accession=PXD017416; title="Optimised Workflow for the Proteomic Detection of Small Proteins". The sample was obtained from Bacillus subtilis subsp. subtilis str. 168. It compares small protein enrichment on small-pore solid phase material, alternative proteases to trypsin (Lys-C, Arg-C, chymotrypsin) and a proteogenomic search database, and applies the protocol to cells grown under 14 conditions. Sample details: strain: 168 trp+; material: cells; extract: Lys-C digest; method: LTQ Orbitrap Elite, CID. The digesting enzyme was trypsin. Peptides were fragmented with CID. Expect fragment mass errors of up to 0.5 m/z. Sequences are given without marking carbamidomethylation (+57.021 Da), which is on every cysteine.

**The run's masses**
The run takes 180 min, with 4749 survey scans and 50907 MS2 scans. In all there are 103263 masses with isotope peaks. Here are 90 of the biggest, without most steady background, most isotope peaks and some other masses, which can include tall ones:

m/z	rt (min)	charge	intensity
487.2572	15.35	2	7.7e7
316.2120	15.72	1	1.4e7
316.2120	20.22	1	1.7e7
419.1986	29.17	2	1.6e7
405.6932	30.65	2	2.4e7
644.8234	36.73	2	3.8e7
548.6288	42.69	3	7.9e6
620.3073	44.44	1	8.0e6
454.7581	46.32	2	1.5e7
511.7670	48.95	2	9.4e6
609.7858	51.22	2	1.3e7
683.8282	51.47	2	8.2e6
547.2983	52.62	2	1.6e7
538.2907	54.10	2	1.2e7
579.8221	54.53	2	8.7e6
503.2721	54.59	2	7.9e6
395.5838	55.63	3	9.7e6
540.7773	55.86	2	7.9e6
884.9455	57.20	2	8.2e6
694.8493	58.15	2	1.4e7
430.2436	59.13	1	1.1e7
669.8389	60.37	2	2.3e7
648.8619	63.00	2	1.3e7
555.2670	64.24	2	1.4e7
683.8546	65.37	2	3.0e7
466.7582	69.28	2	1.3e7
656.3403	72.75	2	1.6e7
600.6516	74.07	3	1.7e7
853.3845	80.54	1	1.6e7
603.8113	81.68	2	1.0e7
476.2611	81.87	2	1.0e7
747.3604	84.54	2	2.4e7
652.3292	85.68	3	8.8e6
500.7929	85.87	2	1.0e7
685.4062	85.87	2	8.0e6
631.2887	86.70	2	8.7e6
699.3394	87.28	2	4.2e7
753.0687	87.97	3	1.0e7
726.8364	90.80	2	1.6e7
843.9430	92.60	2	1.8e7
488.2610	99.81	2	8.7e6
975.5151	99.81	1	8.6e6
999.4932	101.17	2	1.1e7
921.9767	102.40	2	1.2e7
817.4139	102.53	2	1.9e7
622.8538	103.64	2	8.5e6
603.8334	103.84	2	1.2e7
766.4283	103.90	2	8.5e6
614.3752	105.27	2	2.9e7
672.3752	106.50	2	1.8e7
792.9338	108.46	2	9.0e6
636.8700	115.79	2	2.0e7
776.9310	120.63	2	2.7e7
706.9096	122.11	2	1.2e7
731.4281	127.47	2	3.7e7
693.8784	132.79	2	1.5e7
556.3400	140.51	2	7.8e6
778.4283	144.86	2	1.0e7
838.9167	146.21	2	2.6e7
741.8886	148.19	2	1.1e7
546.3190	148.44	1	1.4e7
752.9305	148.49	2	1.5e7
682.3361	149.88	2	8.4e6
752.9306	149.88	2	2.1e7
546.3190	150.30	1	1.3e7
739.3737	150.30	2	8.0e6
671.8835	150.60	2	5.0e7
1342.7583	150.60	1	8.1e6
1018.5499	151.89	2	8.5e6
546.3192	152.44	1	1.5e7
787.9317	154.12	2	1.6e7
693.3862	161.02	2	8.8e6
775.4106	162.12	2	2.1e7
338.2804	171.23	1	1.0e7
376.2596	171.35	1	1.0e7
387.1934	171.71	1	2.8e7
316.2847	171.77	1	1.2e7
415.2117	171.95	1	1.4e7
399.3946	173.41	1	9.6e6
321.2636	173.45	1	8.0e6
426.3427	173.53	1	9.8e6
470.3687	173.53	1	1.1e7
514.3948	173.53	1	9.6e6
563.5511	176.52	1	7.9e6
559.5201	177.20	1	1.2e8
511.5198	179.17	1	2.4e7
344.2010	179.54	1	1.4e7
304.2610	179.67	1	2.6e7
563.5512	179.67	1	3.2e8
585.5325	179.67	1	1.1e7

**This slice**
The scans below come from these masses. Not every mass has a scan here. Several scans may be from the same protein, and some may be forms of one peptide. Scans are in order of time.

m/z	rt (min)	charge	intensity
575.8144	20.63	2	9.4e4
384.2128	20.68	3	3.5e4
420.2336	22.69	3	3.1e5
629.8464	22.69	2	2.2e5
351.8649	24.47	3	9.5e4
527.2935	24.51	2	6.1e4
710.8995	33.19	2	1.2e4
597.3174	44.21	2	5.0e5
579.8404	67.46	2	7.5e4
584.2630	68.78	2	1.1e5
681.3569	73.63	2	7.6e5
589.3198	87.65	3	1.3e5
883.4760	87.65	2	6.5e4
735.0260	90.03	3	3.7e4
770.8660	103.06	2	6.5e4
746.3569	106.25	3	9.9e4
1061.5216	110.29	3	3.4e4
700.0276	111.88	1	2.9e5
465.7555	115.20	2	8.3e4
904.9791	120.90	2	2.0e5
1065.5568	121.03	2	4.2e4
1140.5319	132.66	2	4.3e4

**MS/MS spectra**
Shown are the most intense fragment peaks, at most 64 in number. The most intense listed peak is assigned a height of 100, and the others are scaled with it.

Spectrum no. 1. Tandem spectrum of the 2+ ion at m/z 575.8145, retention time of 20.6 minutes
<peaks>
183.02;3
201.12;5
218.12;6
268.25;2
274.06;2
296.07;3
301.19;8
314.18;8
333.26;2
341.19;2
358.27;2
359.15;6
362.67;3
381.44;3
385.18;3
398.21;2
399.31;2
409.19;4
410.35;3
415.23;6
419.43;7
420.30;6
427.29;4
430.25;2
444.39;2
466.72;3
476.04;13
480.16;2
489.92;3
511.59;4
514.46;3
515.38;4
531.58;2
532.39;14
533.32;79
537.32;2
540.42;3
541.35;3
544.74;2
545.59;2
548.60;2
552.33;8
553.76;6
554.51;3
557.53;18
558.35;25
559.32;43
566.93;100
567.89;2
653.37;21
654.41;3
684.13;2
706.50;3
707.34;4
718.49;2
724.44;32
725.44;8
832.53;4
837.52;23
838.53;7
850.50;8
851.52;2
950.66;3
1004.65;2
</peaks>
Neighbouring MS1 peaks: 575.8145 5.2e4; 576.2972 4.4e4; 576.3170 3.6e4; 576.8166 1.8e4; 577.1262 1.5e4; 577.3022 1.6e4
Likeliest peptide: EAIIATHNPGK
Reliability: 0.99
Close rivals: nothing close
Protein: dITP/XTP pyrophosphatase (ysnA, P94558)
Peak labels:
<peaks>
183.02;3 [b2-H2O]
201.12;5 [b2]
218.12;6 [none]
268.25;2 [none]
274.06;2 [none]
296.07;3 [none]
301.19;8 [y3]
314.18;8 [b3]
333.26;2 [none]
341.19;2 [none]
358.27;2 [none]
359.15;6 [none]
362.67;3 [y7²⁺]
381.44;3 [none]
385.18;3 [none]
398.21;2 [none]
399.31;2 [none]
409.19;4 [b4-H2O]
410.35;3 [none]
415.23;6 [y4]
419.43;7 [y8²⁺]
420.30;6 [none]
427.29;4 [b4]
430.25;2 [none]
444.39;2 [none]
466.72;3 [none]
476.04;13 [y9²⁺]
480.16;2 [none]
489.92;3 [none]
511.59;4 [none]
514.46;3 [none]
515.38;4 [none]
531.58;2 [none]
532.39;14 [none]
533.32;79 [none]
537.32;2 [none]
540.42;3 [none]
541.35;3 [none]
544.74;2 [none]
545.59;2 [none]
548.60;2 [none]
552.33;8 [y5]
553.76;6 [none]
554.51;3 [none]
557.53;18 [none]
558.35;25 [none]
559.32;43 [none]
566.93;100 [parent-H2O²⁺]
567.89;2 [none]
653.37;21 [y6]
654.41;3 [y6+i]
684.13;2 [none]
706.50;3 [none]
707.34;4 [y7-NH3]
718.49;2 [b7-H2O]
724.44;32 [y7]
725.44;8 [y7+i]
832.53;4 [b8-H2O]
837.52;23 [y8]
838.53;7 [y8+i]
850.50;8 [b8]
851.52;2 [b8+i]
950.66;3 [y9]
1004.65;2 [none]
</peaks>

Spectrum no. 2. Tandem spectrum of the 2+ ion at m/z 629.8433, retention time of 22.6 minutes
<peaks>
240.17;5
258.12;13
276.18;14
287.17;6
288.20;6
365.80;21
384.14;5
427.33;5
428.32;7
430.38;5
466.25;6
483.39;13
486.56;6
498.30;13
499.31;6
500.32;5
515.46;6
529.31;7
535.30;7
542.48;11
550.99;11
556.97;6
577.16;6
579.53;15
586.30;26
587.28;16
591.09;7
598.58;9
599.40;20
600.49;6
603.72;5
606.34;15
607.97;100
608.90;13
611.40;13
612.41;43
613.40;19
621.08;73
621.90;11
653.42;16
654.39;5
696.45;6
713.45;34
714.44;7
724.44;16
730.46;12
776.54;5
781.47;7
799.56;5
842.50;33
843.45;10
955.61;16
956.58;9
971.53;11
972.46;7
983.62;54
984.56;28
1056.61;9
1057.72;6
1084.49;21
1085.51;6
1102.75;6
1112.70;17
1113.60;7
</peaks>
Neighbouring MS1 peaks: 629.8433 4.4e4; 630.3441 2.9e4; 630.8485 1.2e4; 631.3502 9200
Likeliest peptide: GARVVGIAGSDEK
Reliability: 0.99
Close rivals: nothing close
Protein: Putative NADP-dependent oxidoreductase YfmJ (yfmJ, O34812)
Peak labels:
<peaks>
240.17;5 [none]
258.12;13 [y2-H2O]
276.18;14 [y2]
287.17;6 [none]
288.20;6 [none]
365.80;21 [none]
384.14;5 [none]
427.33;5 [none]
428.32;7 [none]
430.38;5 [none]
466.25;6 [b5-NH3]
483.39;13 [b5]
486.56;6 [none]
498.30;13 [none]
499.31;6 [none]
500.32;5 [none]
515.46;6 [none]
529.31;7 [none]
535.30;7 [y5]
542.48;11 [none]
550.99;11 [none]
556.97;6 [none]
577.16;6 [none]
579.53;15 [none]
586.30;26 [none]
587.28;16 [none]
591.09;7 [none]
598.58;9 [none]
599.40;20 [none]
600.49;6 [none]
603.72;5 [none]
606.34;15 [y6]
607.97;100 [none]
608.90;13 [none]
611.40;13 [none]
612.41;43 [none]
613.40;19 [none]
621.08;73 [parent-H2O²⁺]
621.90;11 [none]
653.42;16 [b7]
654.39;5 [b7+i]
696.45;6 [none]
713.45;34 [none]
714.44;7 [none]
724.44;16 [b8]
730.46;12 [none]
776.54;5 [y8]
781.47;7 [b9]
799.56;5 [none]
842.50;33 [none]
843.45;10 [none]
955.61;16 [a11]
956.58;9 [none]
971.53;11 [none]
972.46;7 [none]
983.62;54 [b11]
984.56;28 [b11+i]
1056.61;9 [none]
1057.72;6 [none]
1084.49;21 [none]
1085.51;6 [none]
1102.75;6 [none]
1112.70;17 [b12 or y11-H2O]
1113.60;7 [none]
</peaks>

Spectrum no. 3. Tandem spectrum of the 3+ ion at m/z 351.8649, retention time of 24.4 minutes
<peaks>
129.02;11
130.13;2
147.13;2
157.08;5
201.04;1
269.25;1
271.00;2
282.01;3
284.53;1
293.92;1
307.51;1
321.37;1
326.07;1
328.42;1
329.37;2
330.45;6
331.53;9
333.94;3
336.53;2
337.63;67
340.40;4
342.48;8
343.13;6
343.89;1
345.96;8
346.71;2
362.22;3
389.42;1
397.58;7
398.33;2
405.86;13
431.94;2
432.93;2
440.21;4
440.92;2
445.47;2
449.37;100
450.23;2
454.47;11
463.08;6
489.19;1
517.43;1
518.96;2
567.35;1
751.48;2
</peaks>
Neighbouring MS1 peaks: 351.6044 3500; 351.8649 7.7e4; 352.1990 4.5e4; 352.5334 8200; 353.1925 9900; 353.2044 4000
Likeliest peptide: (+43.01)-ISHRADALK
Reliability: 0.85
Close rivals: nothing close
Protein: dITP/XTP pyrophosphatase (ysnA, P94558)
Peak labels:
<peaks>
129.02;11 [a1 or y1-H2O]
130.13;2 [none]
147.13;2 [none]
157.08;5 [b1]
201.04;1 [none]
269.25;1 [none]
271.00;2 [none]
282.01;3 [none]
284.53;1 [none]
293.92;1 [none]
307.51;1 [none]
321.37;1 [none]
326.07;1 [none]
328.42;1 [none]
329.37;2 [none]
330.45;6 [none]
331.53;9 [y3]
333.94;3 [none]
336.53;2 [none]
337.63;67 [y6²⁺]
340.40;4 [none]
342.48;8 [none]
343.13;6 [none]
343.89;1 [none]
345.96;8 [parent-H2O³⁺]
346.71;2 [none]
362.22;3 [b6²⁺]
389.42;1 [none]
397.58;7 [none]
398.33;2 [none]
405.86;13 [y7²⁺]
431.94;2 [none]
432.93;2 [none]
440.21;4 [y8-H2O²⁺]
440.92;2 [none]
445.47;2 [none]
449.37;100 [y8²⁺]
450.23;2 [none]
454.47;11 [b8²⁺]
463.08;6 [none]
489.19;1 [none]
517.43;1 [none]
518.96;2 [none]
567.35;1 [none]
751.48;2 [none]
</peaks>

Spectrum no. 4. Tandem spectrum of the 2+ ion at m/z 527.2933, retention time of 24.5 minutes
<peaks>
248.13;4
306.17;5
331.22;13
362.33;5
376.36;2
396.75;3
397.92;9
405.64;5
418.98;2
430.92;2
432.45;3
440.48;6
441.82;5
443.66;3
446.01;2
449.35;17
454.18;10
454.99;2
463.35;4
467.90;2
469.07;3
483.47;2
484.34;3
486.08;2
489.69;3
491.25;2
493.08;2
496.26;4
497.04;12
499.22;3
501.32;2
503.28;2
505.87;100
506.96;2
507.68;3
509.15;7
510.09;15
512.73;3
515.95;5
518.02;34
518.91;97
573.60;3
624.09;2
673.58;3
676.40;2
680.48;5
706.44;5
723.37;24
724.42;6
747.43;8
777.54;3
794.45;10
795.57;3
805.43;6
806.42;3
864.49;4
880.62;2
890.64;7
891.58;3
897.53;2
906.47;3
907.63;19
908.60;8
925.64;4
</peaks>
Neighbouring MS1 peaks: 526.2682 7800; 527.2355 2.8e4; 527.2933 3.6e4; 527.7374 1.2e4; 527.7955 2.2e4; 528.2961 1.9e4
Same neutral mass as scan 3, at another charge and at about the same time. Shared peaks include scan 3's b8²⁺, y3 and y8²⁺.
Likeliest peptide: (+43.01)-ISHRADALK
Reliability: 0.85
Close rivals: nothing close
Protein: dITP/XTP pyrophosphatase (ysnA, P94558)
Peak labels:
<peaks>
248.13;4 [none]
306.17;5 [none]
331.22;13 [y3]
362.33;5 [none]
376.36;2 [none]
396.75;3 [none]
397.92;9 [b7²⁺]
405.64;5 [none]
418.98;2 [none]
430.92;2 [none]
432.45;3 [none]
440.48;6 [none]
441.82;5 [none]
443.66;3 [none]
446.01;2 [none]
449.35;17 [y8²⁺]
454.18;10 [b8²⁺]
454.99;2 [none]
463.35;4 [none]
467.90;2 [none]
469.07;3 [none]
483.47;2 [none]
484.34;3 [none]
486.08;2 [none]
489.69;3 [none]
491.25;2 [none]
493.08;2 [none]
496.26;4 [none]
497.04;12 [none]
499.22;3 [none]
501.32;2 [none]
503.28;2 [none]
505.87;100 [none]
506.96;2 [none]
507.68;3 [none]
509.15;7 [none]
510.09;15 [none]
512.73;3 [none]
515.95;5 [none]
518.02;34 [parent-H2O²⁺]
518.91;97 [none]
573.60;3 [none]
624.09;2 [none]
673.58;3 [y6]
676.40;2 [none]
680.48;5 [none]
706.44;5 [b6-NH3]
723.37;24 [b6]
724.42;6 [b6+i]
747.43;8 [none]
777.54;3 [none]
794.45;10 [b7]
795.57;3 [b7+i]
805.43;6 [none]
806.42;3 [none]
864.49;4 [none]
880.62;2 [none]
890.64;7 [none]
891.58;3 [none]
897.53;2 [y8]
906.47;3 [none]
907.63;19 [b8]
908.60;8 [b8+i]
925.64;4 [none]
</peaks>

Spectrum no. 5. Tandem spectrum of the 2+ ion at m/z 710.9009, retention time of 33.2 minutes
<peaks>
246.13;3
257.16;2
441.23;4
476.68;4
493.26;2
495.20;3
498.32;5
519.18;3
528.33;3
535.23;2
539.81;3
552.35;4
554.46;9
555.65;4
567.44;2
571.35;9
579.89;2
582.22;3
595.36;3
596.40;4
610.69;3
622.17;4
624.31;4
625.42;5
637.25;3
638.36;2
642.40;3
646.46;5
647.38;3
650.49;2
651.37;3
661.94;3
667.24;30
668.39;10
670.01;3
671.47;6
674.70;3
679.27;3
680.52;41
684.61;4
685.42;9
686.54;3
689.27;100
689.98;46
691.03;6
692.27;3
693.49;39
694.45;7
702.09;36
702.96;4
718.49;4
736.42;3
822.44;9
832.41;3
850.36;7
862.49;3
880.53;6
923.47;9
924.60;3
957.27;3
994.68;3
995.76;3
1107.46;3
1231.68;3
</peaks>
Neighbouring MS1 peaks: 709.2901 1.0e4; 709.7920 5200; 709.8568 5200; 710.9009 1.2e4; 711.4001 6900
Relative to scan 1, this peptide measures about 270.17 Da heavier. Shared peaks include scan 1's b8. Moved by the same mass: scan 1's y3 to 571.35 (y5 here), y4 to 685.42 (y6 here), y5 to 822.44 (y7 here), y6 to 923.47 (y8 here), y7 to 994.68 (y9 here).
Likeliest peptide: EAIIATHNPGK(+43.01)VK
Reliability: 0.55
Close rivals: EAIIATHNPGKVK(+43.01) 0.35
Too few site-determining ions to place the modification firmly.
Protein: dITP/XTP pyrophosphatase (ysnA, P94558)
Peak labels under the best match:
<peaks>
246.13;3 [y2]
257.16;2 [none]
441.23;4 [none]
476.68;4 [none]
493.26;2 [none]
495.20;3 [none]
498.32;5 [b5]
519.18;3 [none]
528.33;3 [none]
535.23;2 [none]
539.81;3 [none]
552.35;4 [none]
554.46;9 [y10²⁺]
555.65;4 [none]
567.44;2 [none]
571.35;9 [y5]
579.89;2 [none]
582.22;3 [none]
595.36;3 [none]
596.40;4 [none]
610.69;3 [none]
622.17;4 [none]
624.31;4 [none]
625.42;5 [none]
637.25;3 [none]
638.36;2 [none]
642.40;3 [none]
646.46;5 [y12²⁺]
647.38;3 [none]
650.49;2 [none]
651.37;3 [none]
661.94;3 [none]
667.24;30 [none]
668.39;10 [none]
670.01;3 [none]
671.47;6 [none]
674.70;3 [none]
679.27;3 [none]
680.52;41 [none]
684.61;4 [none]
685.42;9 [y6]
686.54;3 [y6+i]
689.27;100 [none]
689.98;46 [none]
691.03;6 [none]
692.27;3 [none]
693.49;39 [none]
694.45;7 [none]
702.09;36 [parent-H2O²⁺]
702.96;4 [none]
718.49;4 [none]
736.42;3 [b7]
822.44;9 [y7]
832.41;3 [b8-H2O]
850.36;7 [b8]
862.49;3 [none]
880.53;6 [none]
923.47;9 [y8]
924.60;3 [y8+i]
957.27;3 [none]
994.68;3 [y9]
995.76;3 [none]
1107.46;3 [none]
1231.68;3 [none]
</peaks>

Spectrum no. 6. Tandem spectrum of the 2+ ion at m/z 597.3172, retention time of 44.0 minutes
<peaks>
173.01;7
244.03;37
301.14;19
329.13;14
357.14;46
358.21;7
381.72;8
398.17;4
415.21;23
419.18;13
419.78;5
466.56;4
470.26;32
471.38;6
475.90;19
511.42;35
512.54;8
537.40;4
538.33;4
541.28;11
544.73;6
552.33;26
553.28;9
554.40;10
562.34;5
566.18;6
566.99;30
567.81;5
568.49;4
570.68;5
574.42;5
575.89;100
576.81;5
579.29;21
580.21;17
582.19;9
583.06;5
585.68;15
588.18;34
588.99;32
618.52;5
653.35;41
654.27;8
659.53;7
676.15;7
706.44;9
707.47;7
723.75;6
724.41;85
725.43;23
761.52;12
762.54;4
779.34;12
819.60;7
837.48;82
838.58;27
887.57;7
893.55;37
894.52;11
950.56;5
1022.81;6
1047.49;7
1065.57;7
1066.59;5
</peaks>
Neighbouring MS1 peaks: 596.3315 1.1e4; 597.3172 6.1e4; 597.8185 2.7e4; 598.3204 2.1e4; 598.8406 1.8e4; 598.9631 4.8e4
Relative to scan 1, the neutral mass is about 43.01 Da heavier. Shared peaks include that scan's y4, y5, y6, y7, y8, y8²⁺, y9 and y9²⁺. Shifted by that mass: scan 1's b2 to 244.03, b3 to 357.14, b4 to 470.26, b8 to 893.55.
Likeliest peptide: (+43.01)-EAIIATHNPGK
Reliability: 0.90
Close rivals: nothing close
Protein: dITP/XTP pyrophosphatase (ysnA, P94558)
Peak labels:
<peaks>
173.01;7 [b1]
244.03;37 [b2]
301.14;19 [y3]
329.13;14 [a3]
357.14;46 [b3]
358.21;7 [b3+i]
381.72;8 [none]
398.17;4 [y4-NH3]
415.21;23 [y4]
419.18;13 [y8²⁺]
419.78;5 [none]
466.56;4 [none]
470.26;32 [b4]
471.38;6 [b4+i]
475.90;19 [y9²⁺]
511.42;35 [y10²⁺]
512.54;8 [none]
537.40;4 [none]
538.33;4 [none]
541.28;11 [b5]
544.73;6 [none]
552.33;26 [y5]
553.28;9 [y5+i]
554.40;10 [none]
562.34;5 [none]
566.18;6 [none]
566.99;30 [none]
567.81;5 [none]
568.49;4 [none]
570.68;5 [none]
574.42;5 [none]
575.89;100 [none]
576.81;5 [none]
579.29;21 [none]
580.21;17 [none]
582.19;9 [none]
583.06;5 [none]
585.68;15 [none]
588.18;34 [parent-H2O²⁺]
588.99;32 [none]
618.52;5 [none]
653.35;41 [y6]
654.27;8 [y6+i]
659.53;7 [none]
676.15;7 [none]
706.44;9 [y7-H2O]
707.47;7 [none]
723.75;6 [none]
724.41;85 [y7]
725.43;23 [y7+i]
761.52;12 [none]
762.54;4 [none]
779.34;12 [b7]
819.60;7 [none]
837.48;82 [y8]
838.58;27 [y8+i]
887.57;7 [none]
893.55;37 [b8]
894.52;11 [b8+i]
950.56;5 [y9]
1022.81;6 [none]
1047.49;7 [b10]
1065.57;7 [none]
1066.59;5 [none]
</peaks>

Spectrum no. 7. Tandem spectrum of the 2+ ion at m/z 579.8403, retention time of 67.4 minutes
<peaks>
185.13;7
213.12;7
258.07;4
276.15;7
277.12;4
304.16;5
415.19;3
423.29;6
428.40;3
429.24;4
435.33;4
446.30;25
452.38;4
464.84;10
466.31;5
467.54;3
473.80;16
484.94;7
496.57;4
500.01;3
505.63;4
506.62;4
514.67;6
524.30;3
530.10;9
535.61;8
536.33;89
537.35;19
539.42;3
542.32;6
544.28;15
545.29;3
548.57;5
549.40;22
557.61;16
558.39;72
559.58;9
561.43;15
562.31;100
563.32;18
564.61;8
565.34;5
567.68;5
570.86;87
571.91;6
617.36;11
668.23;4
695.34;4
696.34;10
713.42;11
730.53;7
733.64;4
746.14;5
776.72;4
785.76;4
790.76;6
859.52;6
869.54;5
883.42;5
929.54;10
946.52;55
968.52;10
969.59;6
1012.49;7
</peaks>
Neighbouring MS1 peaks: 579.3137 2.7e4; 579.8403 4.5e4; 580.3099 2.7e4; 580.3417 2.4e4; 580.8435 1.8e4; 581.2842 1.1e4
Likeliest peptide: VLSELK(+43.01)GIEK
Reliability: 0.90
Close rivals: nothing close
Protein: dITP/XTP pyrophosphatase (ysnA, P94558)
Peak labels:
<peaks>
185.13;7 [a2]
213.12;7 [b2]
258.07;4 [y2-H2O]
276.15;7 [y2]
277.12;4 [none]
304.16;5 [none]
415.19;3 [none]
423.29;6 [none]
428.40;3 [none]
429.24;4 [none]
435.33;4 [none]
446.30;25 [y4]
452.38;4 [none]
464.84;10 [y8-H2O²⁺]
466.31;5 [none]
467.54;3 [none]
473.80;16 [y8²⁺]
484.94;7 [none]
496.57;4 [none]
500.01;3 [none]
505.63;4 [none]
506.62;4 [none]
514.67;6 [none]
524.30;3 [b5-H2O]
530.10;9 [none]
535.61;8 [none]
536.33;89 [none]
537.35;19 [none]
539.42;3 [none]
542.32;6 [b5]
544.28;15 [none]
545.29;3 [none]
548.57;5 [none]
549.40;22 [none]
557.61;16 [none]
558.39;72 [none]
559.58;9 [none]
561.43;15 [none]
562.31;100 [none]
563.32;18 [none]
564.61;8 [none]
565.34;5 [none]
567.68;5 [none]
570.86;87 [parent-H2O²⁺]
571.91;6 [none]
617.36;11 [y5]
668.23;4 [none]
695.34;4 [b6-H2O]
696.34;10 [b6-NH3]
713.42;11 [b6]
730.53;7 [y6]
733.64;4 [none]
746.14;5 [none]
776.72;4 [none]
785.76;4 [none]
790.76;6 [none]
859.52;6 [y7]
869.54;5 [none]
883.42;5 [none]
929.54;10 [y8-NH3]
946.52;55 [y8]
968.52;10 [none]
969.59;6 [none]
1012.49;7 [b9]
</peaks>

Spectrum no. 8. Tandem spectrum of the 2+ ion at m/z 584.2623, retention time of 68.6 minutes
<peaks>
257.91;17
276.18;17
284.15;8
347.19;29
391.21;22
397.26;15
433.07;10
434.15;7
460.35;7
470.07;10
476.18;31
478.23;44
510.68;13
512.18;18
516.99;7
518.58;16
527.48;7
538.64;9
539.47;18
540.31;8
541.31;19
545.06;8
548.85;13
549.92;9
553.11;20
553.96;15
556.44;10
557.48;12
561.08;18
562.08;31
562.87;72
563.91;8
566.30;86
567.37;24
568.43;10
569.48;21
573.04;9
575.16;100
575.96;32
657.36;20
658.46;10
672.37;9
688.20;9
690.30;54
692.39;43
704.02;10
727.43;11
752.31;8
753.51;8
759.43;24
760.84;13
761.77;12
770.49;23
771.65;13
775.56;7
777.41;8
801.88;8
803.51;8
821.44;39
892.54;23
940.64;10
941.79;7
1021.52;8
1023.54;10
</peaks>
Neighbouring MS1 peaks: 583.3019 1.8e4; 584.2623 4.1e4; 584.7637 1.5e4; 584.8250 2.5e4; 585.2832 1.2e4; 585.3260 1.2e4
Likeliest peptide: (+43.01)-TMAELTSDEK
Reliability: 0.90
Close rivals: nothing close
Protein: dITP/XTP pyrophosphatase (ysnA, P94558)
Peak labels:
<peaks>
257.91;17 [none]
276.18;17 [b2 or y2]
284.15;8 [none]
347.19;29 [b3]
391.21;22 [y3]
397.26;15 [none]
433.07;10 [none]
434.15;7 [none]
460.35;7 [y4-H2O]
470.07;10 [none]
476.18;31 [b4]
478.23;44 [y4]
510.68;13 [none]
512.18;18 [none]
516.99;7 [none]
518.58;16 [none]
527.48;7 [none]
538.64;9 [none]
539.47;18 [none]
540.31;8 [none]
541.31;19 [none]
545.06;8 [none]
548.85;13 [none]
549.92;9 [none]
553.11;20 [none]
553.96;15 [none]
556.44;10 [none]
557.48;12 [none]
561.08;18 [none]
562.08;31 [none]
562.87;72 [none]
563.91;8 [none]
566.30;86 [none]
567.37;24 [none]
568.43;10 [none]
569.48;21 [none]
573.04;9 [none]
575.16;100 [parent-H2O²⁺]
575.96;32 [none]
657.36;20 [none]
658.46;10 [none]
672.37;9 [b6-H2O]
688.20;9 [none]
690.30;54 [b6]
692.39;43 [y6]
704.02;10 [none]
727.43;11 [none]
752.31;8 [none]
753.51;8 [none]
759.43;24 [b7-H2O]
760.84;13 [none]
761.77;12 [none]
770.49;23 [none]
771.65;13 [none]
775.56;7 [none]
777.41;8 [b7]
801.88;8 [none]
803.51;8 [y7-H2O]
821.44;39 [y7]
892.54;23 [y8]
940.64;10 [none]
941.79;7 [none]
1021.52;8 [b9]
1023.54;10 [y9]
</peaks>

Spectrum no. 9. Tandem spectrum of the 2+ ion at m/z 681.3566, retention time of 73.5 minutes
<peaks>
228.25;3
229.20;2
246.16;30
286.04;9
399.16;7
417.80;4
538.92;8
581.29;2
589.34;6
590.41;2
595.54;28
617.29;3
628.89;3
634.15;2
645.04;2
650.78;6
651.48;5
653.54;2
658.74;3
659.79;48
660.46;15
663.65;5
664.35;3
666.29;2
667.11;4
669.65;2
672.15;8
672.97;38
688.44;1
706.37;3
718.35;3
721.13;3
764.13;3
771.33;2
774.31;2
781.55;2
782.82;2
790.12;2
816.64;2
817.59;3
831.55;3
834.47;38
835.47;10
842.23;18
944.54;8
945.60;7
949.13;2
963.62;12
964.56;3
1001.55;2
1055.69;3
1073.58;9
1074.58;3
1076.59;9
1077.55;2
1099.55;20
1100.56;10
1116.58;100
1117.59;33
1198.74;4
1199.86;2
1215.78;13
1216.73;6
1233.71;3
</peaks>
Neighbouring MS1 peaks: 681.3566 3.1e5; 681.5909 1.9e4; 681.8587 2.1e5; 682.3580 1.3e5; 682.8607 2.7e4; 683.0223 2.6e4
Likeliest peptide: (+43.01)-EILEPRGYDVK
Reliability: 0.90
Close rivals: nothing close
Protein: dITP/XTP pyrophosphatase (ysnA, P94558)
Peak labels:
<peaks>
228.25;3 [y2-H2O]
229.20;2 [none]
246.16;30 [y2]
286.04;9 [b2]
399.16;7 [b3]
417.80;4 [y7²⁺]
538.92;8 [y9²⁺]
581.29;2 [none]
589.34;6 [none]
590.41;2 [none]
595.54;28 [y10²⁺]
617.29;3 [none]
628.89;3 [none]
634.15;2 [none]
645.04;2 [none]
650.78;6 [none]
651.48;5 [none]
653.54;2 [none]
658.74;3 [none]
659.79;48 [none]
660.46;15 [none]
663.65;5 [none]
664.35;3 [none]
666.29;2 [none]
667.11;4 [none]
669.65;2 [none]
672.15;8 [parent-H2O²⁺]
672.97;38 [none]
688.44;1 [none]
706.37;3 [none]
718.35;3 [none]
721.13;3 [none]
764.13;3 [none]
771.33;2 [none]
774.31;2 [none]
781.55;2 [none]
782.82;2 [none]
790.12;2 [none]
816.64;2 [none]
817.59;3 [y7-NH3]
831.55;3 [none]
834.47;38 [y7]
835.47;10 [y7+i]
842.23;18 [none]
944.54;8 [none]
945.60;7 [none]
949.13;2 [none]
963.62;12 [y8]
964.56;3 [y8+i]
1001.55;2 [b8]
1055.69;3 [none]
1073.58;9 [none]
1074.58;3 [none]
1076.59;9 [y9]
1077.55;2 [y9+i]
1099.55;20 [b9-NH3]
1100.56;10 [b9-NH3+i]
1116.58;100 [b9]
1117.59;33 [b9+i]
1198.74;4 [b10-NH3]
1199.86;2 [b10-NH3+i]
1215.78;13 [b10]
1216.73;6 [b10+i]
1233.71;3 [none]
</peaks>

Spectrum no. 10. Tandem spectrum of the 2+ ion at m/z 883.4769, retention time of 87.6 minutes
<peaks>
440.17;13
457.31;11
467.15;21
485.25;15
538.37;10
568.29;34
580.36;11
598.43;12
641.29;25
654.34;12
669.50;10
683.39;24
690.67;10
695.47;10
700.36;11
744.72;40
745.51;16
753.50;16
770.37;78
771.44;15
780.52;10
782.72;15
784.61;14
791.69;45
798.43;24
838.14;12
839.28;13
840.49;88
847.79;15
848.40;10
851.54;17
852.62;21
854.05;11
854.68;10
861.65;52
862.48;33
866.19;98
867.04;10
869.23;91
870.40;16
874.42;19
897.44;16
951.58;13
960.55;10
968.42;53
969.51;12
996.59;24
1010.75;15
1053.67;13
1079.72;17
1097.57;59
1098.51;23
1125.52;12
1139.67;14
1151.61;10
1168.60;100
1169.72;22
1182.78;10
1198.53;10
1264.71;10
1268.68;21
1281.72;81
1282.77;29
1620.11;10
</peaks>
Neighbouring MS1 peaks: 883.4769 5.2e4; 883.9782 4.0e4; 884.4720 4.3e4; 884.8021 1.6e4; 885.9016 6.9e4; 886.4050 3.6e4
Likeliest peptide: ALSGGVIAEVVSDGNHLK
Reliability: 0.99
Close rivals: nothing close
Protein: Putative NADP-dependent oxidoreductase YfmJ (yfmJ, O34812)
Peak labels:
<peaks>
440.17;13 [none]
457.31;11 [a6]
467.15;21 [none]
485.25;15 [b6]
538.37;10 [none]
568.29;34 [y5]
580.36;11 [b7-H2O]
598.43;12 [b7]
641.29;25 [y12²⁺ or a8]
654.34;12 [none]
669.50;10 [b8]
683.39;24 [y6]
690.67;10 [none]
695.47;10 [none]
700.36;11 [none]
744.72;40 [none]
745.51;16 [none]
753.50;16 [none]
770.37;78 [y7]
771.44;15 [y7+i]
780.52;10 [b9-H2O]
782.72;15 [none]
784.61;14 [none]
791.69;45 [y16²⁺]
798.43;24 [b9]
838.14;12 [none]
839.28;13 [none]
840.49;88 [none]
847.79;15 [none]
848.40;10 [none]
851.54;17 [none]
852.62;21 [none]
854.05;11 [none]
854.68;10 [none]
861.65;52 [none]
862.48;33 [none]
866.19;98 [none]
867.04;10 [none]
869.23;91 [none]
870.40;16 [none]
874.42;19 [parent-H2O²⁺]
897.44;16 [b10]
951.58;13 [none]
960.55;10 [none]
968.42;53 [y9]
969.51;12 [y9+i]
996.59;24 [b11]
1010.75;15 [none]
1053.67;13 [none]
1079.72;17 [none]
1097.57;59 [y10]
1098.51;23 [y10+i]
1125.52;12 [none]
1139.67;14 [none]
1151.61;10 [y11-NH3]
1168.60;100 [y11]
1169.72;22 [y11+i]
1182.78;10 [none]
1198.53;10 [b13]
1264.71;10 [none]
1268.68;21 [none]
1281.72;81 [y12]
1282.77;29 [y12+i]
1620.11;10 [none]
</peaks>

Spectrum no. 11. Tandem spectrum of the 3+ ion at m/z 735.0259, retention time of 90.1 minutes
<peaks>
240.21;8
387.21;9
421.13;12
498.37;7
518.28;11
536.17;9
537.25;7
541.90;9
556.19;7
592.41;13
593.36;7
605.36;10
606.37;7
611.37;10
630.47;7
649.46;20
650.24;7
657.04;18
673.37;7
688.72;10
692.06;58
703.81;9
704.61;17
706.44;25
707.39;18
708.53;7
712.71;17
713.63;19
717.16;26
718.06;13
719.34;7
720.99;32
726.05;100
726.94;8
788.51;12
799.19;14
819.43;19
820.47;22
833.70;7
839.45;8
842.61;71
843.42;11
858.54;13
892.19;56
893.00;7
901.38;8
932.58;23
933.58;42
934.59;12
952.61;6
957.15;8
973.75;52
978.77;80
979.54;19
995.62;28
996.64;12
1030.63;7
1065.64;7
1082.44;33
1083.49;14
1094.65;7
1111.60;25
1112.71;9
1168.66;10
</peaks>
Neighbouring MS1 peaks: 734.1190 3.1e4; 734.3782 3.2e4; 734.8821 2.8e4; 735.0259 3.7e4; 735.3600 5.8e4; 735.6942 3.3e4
Likeliest peptide: (+43.01)-TLYVSVDPYMRGRMQDTK
Reliability: 0.35
Close rivals: nothing close
Protein: Putative NADP-dependent oxidoreductase YfmJ (yfmJ, O34812), if the peptide is right
Peak labels:
<peaks>
240.21;8 [b2-H2O]
387.21;9 [none]
421.13;12 [b3]
498.37;7 [none]
518.28;11 [none]
536.17;9 [none]
537.25;7 [none]
541.90;9 [none]
556.19;7 [none]
592.41;13 [none]
593.36;7 [none]
605.36;10 [none]
606.37;7 [none]
611.37;10 [none]
630.47;7 [none]
649.46;20 [y16³⁺]
650.24;7 [none]
657.04;18 [none]
673.37;7 [none]
688.72;10 [none]
692.06;58 [y11²⁺]
703.81;9 [none]
704.61;17 [none]
706.44;25 [b6]
707.39;18 [none]
708.53;7 [none]
712.71;17 [none]
713.63;19 [b12²⁺]
717.16;26 [none]
718.06;13 [none]
719.34;7 [none]
720.99;32 [none]
726.05;100 [none]
726.94;8 [none]
788.51;12 [none]
799.19;14 [y13²⁺]
819.43;19 [none]
820.47;22 [none]
833.70;7 [none]
839.45;8 [none]
842.61;71 [y14²⁺]
843.42;11 [none]
858.54;13 [none]
892.19;56 [y15²⁺]
893.00;7 [none]
901.38;8 [none]
932.58;23 [none]
933.58;42 [none]
934.59;12 [none]
952.61;6 [none]
957.15;8 [none]
973.75;52 [y16²⁺]
978.77;80 [b16²⁺]
979.54;19 [none]
995.62;28 [none]
996.64;12 [none]
1030.63;7 [none]
1065.64;7 [none]
1082.44;33 [none]
1083.49;14 [none]
1094.65;7 [none]
1111.60;25 [none]
1112.71;9 [none]
1168.66;10 [none]
</peaks>

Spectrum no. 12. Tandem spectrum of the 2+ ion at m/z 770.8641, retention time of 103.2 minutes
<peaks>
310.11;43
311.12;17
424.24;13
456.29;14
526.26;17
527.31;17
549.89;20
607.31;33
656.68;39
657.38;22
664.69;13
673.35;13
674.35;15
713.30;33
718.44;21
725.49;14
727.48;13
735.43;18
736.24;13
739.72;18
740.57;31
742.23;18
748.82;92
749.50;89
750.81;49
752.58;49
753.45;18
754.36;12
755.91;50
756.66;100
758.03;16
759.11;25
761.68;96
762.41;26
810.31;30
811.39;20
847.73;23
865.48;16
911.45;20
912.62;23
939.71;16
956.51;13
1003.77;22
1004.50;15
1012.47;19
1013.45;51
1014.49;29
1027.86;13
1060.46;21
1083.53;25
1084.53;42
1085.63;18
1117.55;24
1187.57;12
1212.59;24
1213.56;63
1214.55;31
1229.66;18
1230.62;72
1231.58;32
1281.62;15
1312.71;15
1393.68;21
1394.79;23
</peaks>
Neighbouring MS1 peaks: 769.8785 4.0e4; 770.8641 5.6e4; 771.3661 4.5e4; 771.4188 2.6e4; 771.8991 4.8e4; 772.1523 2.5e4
Likeliest peptide: unidentified

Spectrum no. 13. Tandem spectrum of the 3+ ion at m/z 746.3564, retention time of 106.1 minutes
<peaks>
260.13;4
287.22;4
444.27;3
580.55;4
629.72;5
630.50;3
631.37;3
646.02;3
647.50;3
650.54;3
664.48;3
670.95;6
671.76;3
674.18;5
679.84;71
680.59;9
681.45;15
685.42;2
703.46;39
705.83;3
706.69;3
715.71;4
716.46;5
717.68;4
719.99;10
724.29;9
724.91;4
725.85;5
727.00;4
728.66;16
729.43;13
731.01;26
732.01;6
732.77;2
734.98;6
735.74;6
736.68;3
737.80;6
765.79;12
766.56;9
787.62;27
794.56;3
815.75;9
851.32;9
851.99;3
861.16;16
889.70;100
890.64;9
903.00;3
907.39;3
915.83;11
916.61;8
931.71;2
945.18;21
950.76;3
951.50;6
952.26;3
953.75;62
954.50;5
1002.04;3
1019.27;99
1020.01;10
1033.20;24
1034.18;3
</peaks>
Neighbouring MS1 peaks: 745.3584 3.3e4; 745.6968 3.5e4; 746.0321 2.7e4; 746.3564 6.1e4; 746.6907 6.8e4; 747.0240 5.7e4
Likeliest peptide: SLMQGFIVSDYSDRFSEGAK
Reliability: 0.90
Close rivals: nothing close
Protein: Putative NADP-dependent oxidoreductase YfmJ (yfmJ, O34812)
Peak labels:
<peaks>
260.13;4 [none]
287.22;4 [none]
444.27;3 [none]
580.55;4 [none]
629.72;5 [none]
630.50;3 [none]
631.37;3 [none]
646.02;3 [none]
647.50;3 [none]
650.54;3 [none]
664.48;3 [none]
670.95;6 [none]
671.76;3 [none]
674.18;5 [none]
679.84;71 [y18³⁺]
680.59;9 [none]
681.45;15 [y12²⁺]
685.42;2 [none]
703.46;39 [none]
705.83;3 [none]
706.69;3 [none]
715.71;4 [none]
716.46;5 [none]
717.68;4 [none]
719.99;10 [none]
724.29;9 [none]
724.91;4 [none]
725.85;5 [none]
727.00;4 [none]
728.66;16 [none]
729.43;13 [none]
731.01;26 [y13²⁺]
732.01;6 [none]
732.77;2 [none]
734.98;6 [none]
735.74;6 [none]
736.68;3 [none]
737.80;6 [none]
765.79;12 [none]
766.56;9 [none]
787.62;27 [y14²⁺]
794.56;3 [y7]
815.75;9 [none]
851.32;9 [none]
851.99;3 [none]
861.16;16 [y15²⁺]
889.70;100 [y16²⁺]
890.64;9 [none]
903.00;3 [none]
907.39;3 [none]
915.83;11 [none]
916.61;8 [none]
931.71;2 [none]
945.18;21 [none]
950.76;3 [none]
951.50;6 [none]
952.26;3 [none]
953.75;62 [y17²⁺]
954.50;5 [none]
1002.04;3 [none]
1019.27;99 [y18²⁺]
1020.01;10 [none]
1033.20;24 [none]
1034.18;3 [none]
</peaks>

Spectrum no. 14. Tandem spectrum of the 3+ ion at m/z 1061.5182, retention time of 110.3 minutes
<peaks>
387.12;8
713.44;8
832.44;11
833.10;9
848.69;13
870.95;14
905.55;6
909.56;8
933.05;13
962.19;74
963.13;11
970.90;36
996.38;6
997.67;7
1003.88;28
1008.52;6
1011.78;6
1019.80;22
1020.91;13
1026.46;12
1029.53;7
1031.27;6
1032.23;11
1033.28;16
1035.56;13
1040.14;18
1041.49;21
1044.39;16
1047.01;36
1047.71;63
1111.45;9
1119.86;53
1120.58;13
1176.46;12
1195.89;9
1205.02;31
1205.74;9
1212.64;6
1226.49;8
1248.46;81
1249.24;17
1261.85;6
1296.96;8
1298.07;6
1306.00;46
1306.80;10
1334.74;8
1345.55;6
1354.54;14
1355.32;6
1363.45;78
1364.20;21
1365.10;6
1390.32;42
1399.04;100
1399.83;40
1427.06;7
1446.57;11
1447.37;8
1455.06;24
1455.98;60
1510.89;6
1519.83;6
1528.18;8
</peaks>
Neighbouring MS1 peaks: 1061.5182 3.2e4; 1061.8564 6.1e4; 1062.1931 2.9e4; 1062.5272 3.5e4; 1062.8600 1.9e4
Likeliest peptide: (+43.01)-MVIADDSGLSIDNLGGRPGVYSARYAGEQK
Reliability: 0.35
Close rivals: nothing close
Protein: dITP/XTP pyrophosphatase (ysnA, P94558), if the peptide is right
Peak labels:
<peaks>
387.12;8 [b3]
713.44;8 [y13²⁺]
832.44;11 [b8]
833.10;9 [none]
848.69;13 [y16²⁺]
870.95;14 [none]
905.55;6 [none]
909.56;8 [y26³⁺]
933.05;13 [y27³⁺]
962.19;74 [y18²⁺]
963.13;11 [none]
970.90;36 [y28³⁺]
996.38;6 [none]
997.67;7 [none]
1003.88;28 [y29³⁺]
1008.52;6 [none]
1011.78;6 [none]
1019.80;22 [y19²⁺]
1020.91;13 [none]
1026.46;12 [none]
1029.53;7 [none]
1031.27;6 [none]
1032.23;11 [b10]
1033.28;16 [none]
1035.56;13 [none]
1040.14;18 [none]
1041.49;21 [none]
1044.39;16 [none]
1047.01;36 [none]
1047.71;63 [none]
1111.45;9 [none]
1119.86;53 [y21²⁺]
1120.58;13 [none]
1176.46;12 [y22²⁺]
1195.89;9 [none]
1205.02;31 [y23²⁺]
1205.74;9 [none]
1212.64;6 [none]
1226.49;8 [none]
1248.46;81 [y24²⁺]
1249.24;17 [none]
1261.85;6 [none]
1296.96;8 [none]
1298.07;6 [none]
1306.00;46 [y25²⁺]
1306.80;10 [none]
1334.74;8 [none]
1345.55;6 [none]
1354.54;14 [none]
1355.32;6 [none]
1363.45;78 [y26²⁺]
1364.20;21 [none]
1365.10;6 [none]
1390.32;42 [b27²⁺]
1399.04;100 [y27²⁺]
1399.83;40 [none]
1427.06;7 [none]
1446.57;11 [none]
1447.37;8 [none]
1455.06;24 [b28²⁺ or y28²⁺]
1455.98;60 [none]
1510.89;6 [none]
1519.83;6 [none]
1528.18;8 [none]
</peaks>

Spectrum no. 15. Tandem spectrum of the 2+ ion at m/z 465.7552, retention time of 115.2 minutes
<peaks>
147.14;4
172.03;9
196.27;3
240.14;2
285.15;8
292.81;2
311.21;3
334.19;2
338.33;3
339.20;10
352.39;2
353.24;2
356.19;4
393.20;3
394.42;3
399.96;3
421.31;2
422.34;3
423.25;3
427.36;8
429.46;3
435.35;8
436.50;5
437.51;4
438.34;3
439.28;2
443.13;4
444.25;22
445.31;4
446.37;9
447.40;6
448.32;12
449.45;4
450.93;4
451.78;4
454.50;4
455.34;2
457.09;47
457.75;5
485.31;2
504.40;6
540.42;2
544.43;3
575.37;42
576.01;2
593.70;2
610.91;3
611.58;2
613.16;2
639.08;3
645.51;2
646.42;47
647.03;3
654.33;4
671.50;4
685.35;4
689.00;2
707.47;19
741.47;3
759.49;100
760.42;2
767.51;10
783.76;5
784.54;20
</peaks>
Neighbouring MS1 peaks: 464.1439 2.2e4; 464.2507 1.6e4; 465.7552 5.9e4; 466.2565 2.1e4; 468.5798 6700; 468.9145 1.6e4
Likeliest peptide: (+43.01)-QLAEWLK
Reliability: 0.85
Close rivals: nothing close
Protein: Putative NADP-dependent oxidoreductase YfmJ (yfmJ, O34812)
Peak labels:
<peaks>
147.14;4 [y1]
172.03;9 [b1]
196.27;3 [none]
240.14;2 [none]
285.15;8 [b2]
292.81;2 [none]
311.21;3 [none]
334.19;2 [none]
338.33;3 [none]
339.20;10 [b3-NH3]
352.39;2 [none]
353.24;2 [none]
356.19;4 [b3]
393.20;3 [none]
394.42;3 [none]
399.96;3 [none]
421.31;2 [none]
422.34;3 [none]
423.25;3 [none]
427.36;8 [none]
429.46;3 [none]
435.35;8 [none]
436.50;5 [none]
437.51;4 [none]
438.34;3 [none]
439.28;2 [none]
443.13;4 [none]
444.25;22 [none]
445.31;4 [none]
446.37;9 [y3]
447.40;6 [none]
448.32;12 [none]
449.45;4 [none]
450.93;4 [none]
451.78;4 [none]
454.50;4 [none]
455.34;2 [none]
457.09;47 [parent-H2O²⁺]
457.75;5 [none]
485.31;2 [b4]
504.40;6 [none]
540.42;2 [none]
544.43;3 [none]
575.37;42 [y4]
576.01;2 [none]
593.70;2 [none]
610.91;3 [none]
611.58;2 [none]
613.16;2 [none]
639.08;3 [none]
645.51;2 [none]
646.42;47 [y5]
647.03;3 [none]
654.33;4 [b5-NH3]
671.50;4 [b5]
685.35;4 [none]
689.00;2 [none]
707.47;19 [none]
741.47;3 [y6-H2O]
759.49;100 [y6]
760.42;2 [y6+i]
767.51;10 [b6-NH3]
783.76;5 [none]
784.54;20 [b6]
</peaks>

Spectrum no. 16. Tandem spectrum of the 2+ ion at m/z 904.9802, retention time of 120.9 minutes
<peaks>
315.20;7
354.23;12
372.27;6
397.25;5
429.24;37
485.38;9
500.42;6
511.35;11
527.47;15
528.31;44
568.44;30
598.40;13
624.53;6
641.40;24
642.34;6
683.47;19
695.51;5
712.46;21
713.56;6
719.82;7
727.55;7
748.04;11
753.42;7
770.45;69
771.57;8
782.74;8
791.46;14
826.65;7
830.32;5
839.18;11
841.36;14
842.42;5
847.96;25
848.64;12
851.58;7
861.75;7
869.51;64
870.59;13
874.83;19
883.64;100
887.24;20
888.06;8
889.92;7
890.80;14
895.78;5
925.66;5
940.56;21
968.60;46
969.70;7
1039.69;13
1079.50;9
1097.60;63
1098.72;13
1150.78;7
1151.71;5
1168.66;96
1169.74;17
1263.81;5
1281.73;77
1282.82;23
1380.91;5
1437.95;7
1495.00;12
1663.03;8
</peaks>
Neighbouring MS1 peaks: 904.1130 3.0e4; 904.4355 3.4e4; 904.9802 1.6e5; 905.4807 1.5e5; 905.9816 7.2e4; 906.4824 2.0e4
Compared with scan 10, the neutral mass is about 43.01 Da heavier. Recurring here: that scan's y5, y6, y7, y9, y10, y11, y12 and y16²⁺. Moved by the same mass: scan 10's b6 to 528.31, b7 to 641.40, b8 to 712.46, b9 to 841.36, b10 to 940.56.
Likeliest peptide: (+43.01)-ALSGGVIAEVVSDGNHLK
Reliability: 0.90
Close rivals: nothing close
Protein: Putative NADP-dependent oxidoreductase YfmJ (yfmJ, O34812)
Peak labels:
<peaks>
315.20;7 [b3]
354.23;12 [b4-H2O]
372.27;6 [b4]
397.25;5 [y3]
429.24;37 [b5]
485.38;9 [none]
500.42;6 [a6]
511.35;11 [y4]
527.47;15 [none]
528.31;44 [b6]
568.44;30 [y5]
598.40;13 [none]
624.53;6 [none]
641.40;24 [b7]
642.34;6 [b7+i]
683.47;19 [y6]
695.51;5 [b8-NH3]
712.46;21 [b8]
713.56;6 [b8+i]
719.82;7 [none]
727.55;7 [none]
748.04;11 [y15²⁺]
753.42;7 [y7-NH3]
770.45;69 [y7]
771.57;8 [y7+i]
782.74;8 [none]
791.46;14 [y16²⁺]
826.65;7 [none]
830.32;5 [none]
839.18;11 [y17-H2O²⁺]
841.36;14 [b9]
842.42;5 [b9+i]
847.96;25 [y17²⁺]
848.64;12 [none]
851.58;7 [y8-H2O]
861.75;7 [none]
869.51;64 [y8]
870.59;13 [y8+i]
874.83;19 [none]
883.64;100 [none]
887.24;20 [none]
888.06;8 [none]
889.92;7 [none]
890.80;14 [none]
895.78;5 [none]
925.66;5 [none]
940.56;21 [b10]
968.60;46 [y9]
969.70;7 [y9+i]
1039.69;13 [b11]
1079.50;9 [none]
1097.60;63 [y10]
1098.72;13 [y10+i]
1150.78;7 [y11-H2O]
1151.71;5 [none]
1168.66;96 [y11]
1169.74;17 [y11+i]
1263.81;5 [y12-H2O]
1281.73;77 [y12]
1282.82;23 [y12+i]
1380.91;5 [y13]
1437.95;7 [y14]
1495.00;12 [y15]
1663.03;8 [b17]
</peaks>

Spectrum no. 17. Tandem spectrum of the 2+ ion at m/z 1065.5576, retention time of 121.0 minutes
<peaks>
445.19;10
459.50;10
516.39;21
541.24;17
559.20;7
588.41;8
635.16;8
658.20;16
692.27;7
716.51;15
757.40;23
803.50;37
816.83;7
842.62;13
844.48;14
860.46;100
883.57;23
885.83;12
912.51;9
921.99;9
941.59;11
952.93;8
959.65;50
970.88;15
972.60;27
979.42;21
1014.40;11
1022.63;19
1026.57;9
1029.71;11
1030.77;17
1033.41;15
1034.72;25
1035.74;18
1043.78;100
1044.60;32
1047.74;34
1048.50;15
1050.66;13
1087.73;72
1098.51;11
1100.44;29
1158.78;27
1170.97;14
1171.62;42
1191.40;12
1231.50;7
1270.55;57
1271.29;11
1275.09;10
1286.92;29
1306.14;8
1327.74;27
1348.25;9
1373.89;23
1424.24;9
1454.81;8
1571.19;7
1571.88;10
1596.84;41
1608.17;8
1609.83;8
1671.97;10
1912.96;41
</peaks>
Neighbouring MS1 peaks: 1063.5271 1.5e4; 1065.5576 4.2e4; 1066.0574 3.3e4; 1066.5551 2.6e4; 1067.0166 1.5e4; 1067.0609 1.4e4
Likeliest peptide: (+43.01)-EGETVVVSGAAGAVGSTVGQIAK
Reliability: 0.90
Close rivals: nothing close
Protein: Putative NADP-dependent oxidoreductase YfmJ (yfmJ, O34812)
Peak labels:
<peaks>
445.19;10 [none]
459.50;10 [y4]
516.39;21 [y5]
541.24;17 [b5-H2O]
559.20;7 [b5]
588.41;8 [none]
635.16;8 [y15-H2O²⁺]
658.20;16 [b6]
692.27;7 [none]
716.51;15 [y7]
757.40;23 [b7]
803.50;37 [y8]
816.83;7 [none]
842.62;13 [y9-H2O]
844.48;14 [b8]
860.46;100 [y9]
883.57;23 [b9-H2O]
885.83;12 [none]
912.51;9 [none]
921.99;9 [none]
941.59;11 [y10-H2O]
952.93;8 [none]
959.65;50 [y10]
970.88;15 [none]
972.60;27 [b10]
979.42;21 [none]
1014.40;11 [none]
1022.63;19 [none]
1026.57;9 [none]
1029.71;11 [none]
1030.77;17 [y11]
1033.41;15 [none]
1034.72;25 [none]
1035.74;18 [none]
1043.78;100 [b11]
1044.60;32 [b11+i]
1047.74;34 [none]
1048.50;15 [none]
1050.66;13 [none]
1087.73;72 [y12]
1098.51;11 [none]
1100.44;29 [b12]
1158.78;27 [y13]
1170.97;14 [none]
1171.62;42 [b13]
1191.40;12 [none]
1231.50;7 [none]
1270.55;57 [b14]
1271.29;11 [none]
1275.09;10 [none]
1286.92;29 [y15]
1306.14;8 [none]
1327.74;27 [b15]
1348.25;9 [none]
1373.89;23 [y16]
1424.24;9 [none]
1454.81;8 [y17-H2O]
1571.19;7 [none]
1571.88;10 [y18]
1596.84;41 [b18-H2O]
1608.17;8 [none]
1609.83;8 [none]
1671.97;10 [b19]
1912.96;41 [b21]
</peaks>

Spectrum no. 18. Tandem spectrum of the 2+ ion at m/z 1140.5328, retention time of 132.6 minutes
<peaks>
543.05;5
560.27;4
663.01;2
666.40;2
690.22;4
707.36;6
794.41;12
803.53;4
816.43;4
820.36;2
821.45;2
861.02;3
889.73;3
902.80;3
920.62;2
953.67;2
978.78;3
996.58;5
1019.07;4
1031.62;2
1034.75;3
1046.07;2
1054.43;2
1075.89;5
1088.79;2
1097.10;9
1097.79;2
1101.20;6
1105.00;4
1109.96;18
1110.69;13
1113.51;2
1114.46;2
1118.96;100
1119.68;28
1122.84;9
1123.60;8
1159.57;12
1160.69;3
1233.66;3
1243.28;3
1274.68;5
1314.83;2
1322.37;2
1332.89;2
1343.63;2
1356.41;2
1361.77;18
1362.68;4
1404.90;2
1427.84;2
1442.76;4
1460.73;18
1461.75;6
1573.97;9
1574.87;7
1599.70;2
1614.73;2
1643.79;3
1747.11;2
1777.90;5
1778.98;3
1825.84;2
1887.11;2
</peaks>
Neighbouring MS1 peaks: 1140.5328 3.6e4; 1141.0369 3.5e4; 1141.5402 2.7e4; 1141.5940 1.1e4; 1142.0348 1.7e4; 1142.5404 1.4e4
Relative to scan 13, this peptide measures about 43.00 Da heavier. Recurring here: that scan's y7, y15²⁺, y16²⁺, y17²⁺ and y18²⁺.
Likeliest peptide: (+43.01)-SLMQGFIVSDYSDRFSEGAK
Reliability: 0.75
Close rivals: nothing close
Protein: Putative NADP-dependent oxidoreductase YfmJ (yfmJ, O34812), if the peptide is right
Peak labels:
<peaks>
543.05;5 [none]
560.27;4 [b5]
663.01;2 [none]
666.40;2 [none]
690.22;4 [b6-NH3]
707.36;6 [b6]
794.41;12 [y7]
803.53;4 [b7-NH3]
816.43;4 [none]
820.36;2 [b7]
821.45;2 [none]
861.02;3 [y15²⁺]
889.73;3 [y16²⁺]
902.80;3 [none]
920.62;2 [none]
953.67;2 [y17²⁺]
978.78;3 [none]
996.58;5 [y9]
1019.07;4 [y18²⁺]
1031.62;2 [none]
1034.75;3 [none]
1046.07;2 [none]
1054.43;2 [none]
1075.89;5 [none]
1088.79;2 [none]
1097.10;9 [none]
1097.79;2 [none]
1101.20;6 [none]
1105.00;4 [none]
1109.96;18 [none]
1110.69;13 [none]
1113.51;2 [none]
1114.46;2 [none]
1118.96;100 [none]
1119.68;28 [none]
1122.84;9 [none]
1123.60;8 [none]
1159.57;12 [y10]
1160.69;3 [y10+i]
1233.66;3 [none]
1243.28;3 [none]
1274.68;5 [y11]
1314.83;2 [none]
1322.37;2 [none]
1332.89;2 [none]
1343.63;2 [y12-H2O]
1356.41;2 [none]
1361.77;18 [y12]
1362.68;4 [y12+i]
1404.90;2 [none]
1427.84;2 [none]
1442.76;4 [y13-H2O]
1460.73;18 [y13]
1461.75;6 [y13+i]
1573.97;9 [y14]
1574.87;7 [y14+i]
1599.70;2 [none]
1614.73;2 [none]
1643.79;3 [none]
1747.11;2 [none]
1777.90;5 [y16]
1778.98;3 [y16+i]
1825.84;2 [none]
1887.11;2 [none]
</peaks>

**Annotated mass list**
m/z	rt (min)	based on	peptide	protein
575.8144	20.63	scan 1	EAIIATHNPGK	ysnA
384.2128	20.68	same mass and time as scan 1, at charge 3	EAIIATHNPGK	ysnA
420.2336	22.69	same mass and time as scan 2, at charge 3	GARVVGIAGSDEK	yfmJ
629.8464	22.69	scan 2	GARVVGIAGSDEK	yfmJ
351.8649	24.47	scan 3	(+43.01)-ISHRADALK	ysnA
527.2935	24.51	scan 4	(+43.01)-ISHRADALK	ysnA
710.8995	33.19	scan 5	EAIIATHNPGK(+43.01)VK (site uncertain)	ysnA
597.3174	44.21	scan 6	(+43.01)-EAIIATHNPGK	ysnA
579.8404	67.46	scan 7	VLSELK(+43.01)GIEK	ysnA
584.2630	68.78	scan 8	(+43.01)-TMAELTSDEK	ysnA
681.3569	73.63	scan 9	(+43.01)-EILEPRGYDVK	ysnA
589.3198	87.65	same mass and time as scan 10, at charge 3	ALSGGVIAEVVSDGNHLK	yfmJ
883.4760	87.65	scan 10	ALSGGVIAEVVSDGNHLK	yfmJ
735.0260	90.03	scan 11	(+43.01)-TLYVSVDPYMRGRMQDTK (only a guess)	yfmJ, if the peptide is right
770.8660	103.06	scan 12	unlabelled	-
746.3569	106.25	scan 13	SLMQGFIVSDYSDRFSEGAK	yfmJ
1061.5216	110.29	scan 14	(+43.01)-MVIADDSGLSIDNLGGRPGVYSARYAGEQK (only a guess)	ysnA, if the peptide is right
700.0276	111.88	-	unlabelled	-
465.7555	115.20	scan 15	(+43.01)-QLAEWLK	yfmJ
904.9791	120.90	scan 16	(+43.01)-ALSGGVIAEVVSDGNHLK	yfmJ
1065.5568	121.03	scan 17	(+43.01)-EGETVVVSGAAGAVGSTVGQIAK	yfmJ
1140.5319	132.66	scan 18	(+43.01)-SLMQGFIVSDYSDRFSEGAK (uncertain)	yfmJ, if the peptide is right

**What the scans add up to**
- Scans 1, 3, 4, 5, 6, 7, 8 and 9: 6 peptides of dITP/XTP pyrophosphatase (ysnA, P94558). These scans cover residues 6-18, 22-32, 106-115, 170-179 and 182-190 of its 198 residues. Scan 14 may belong here too.
- Scans 2, 10, 13, 15, 16 and 17: 5 peptides of Putative NADP-dependent oxidoreductase YfmJ (yfmJ, O34812). These scans cover residues 70-87, 145-167, 170-182 and 272-298 of its 339 residues. Scans 11 and 18 may belong here too.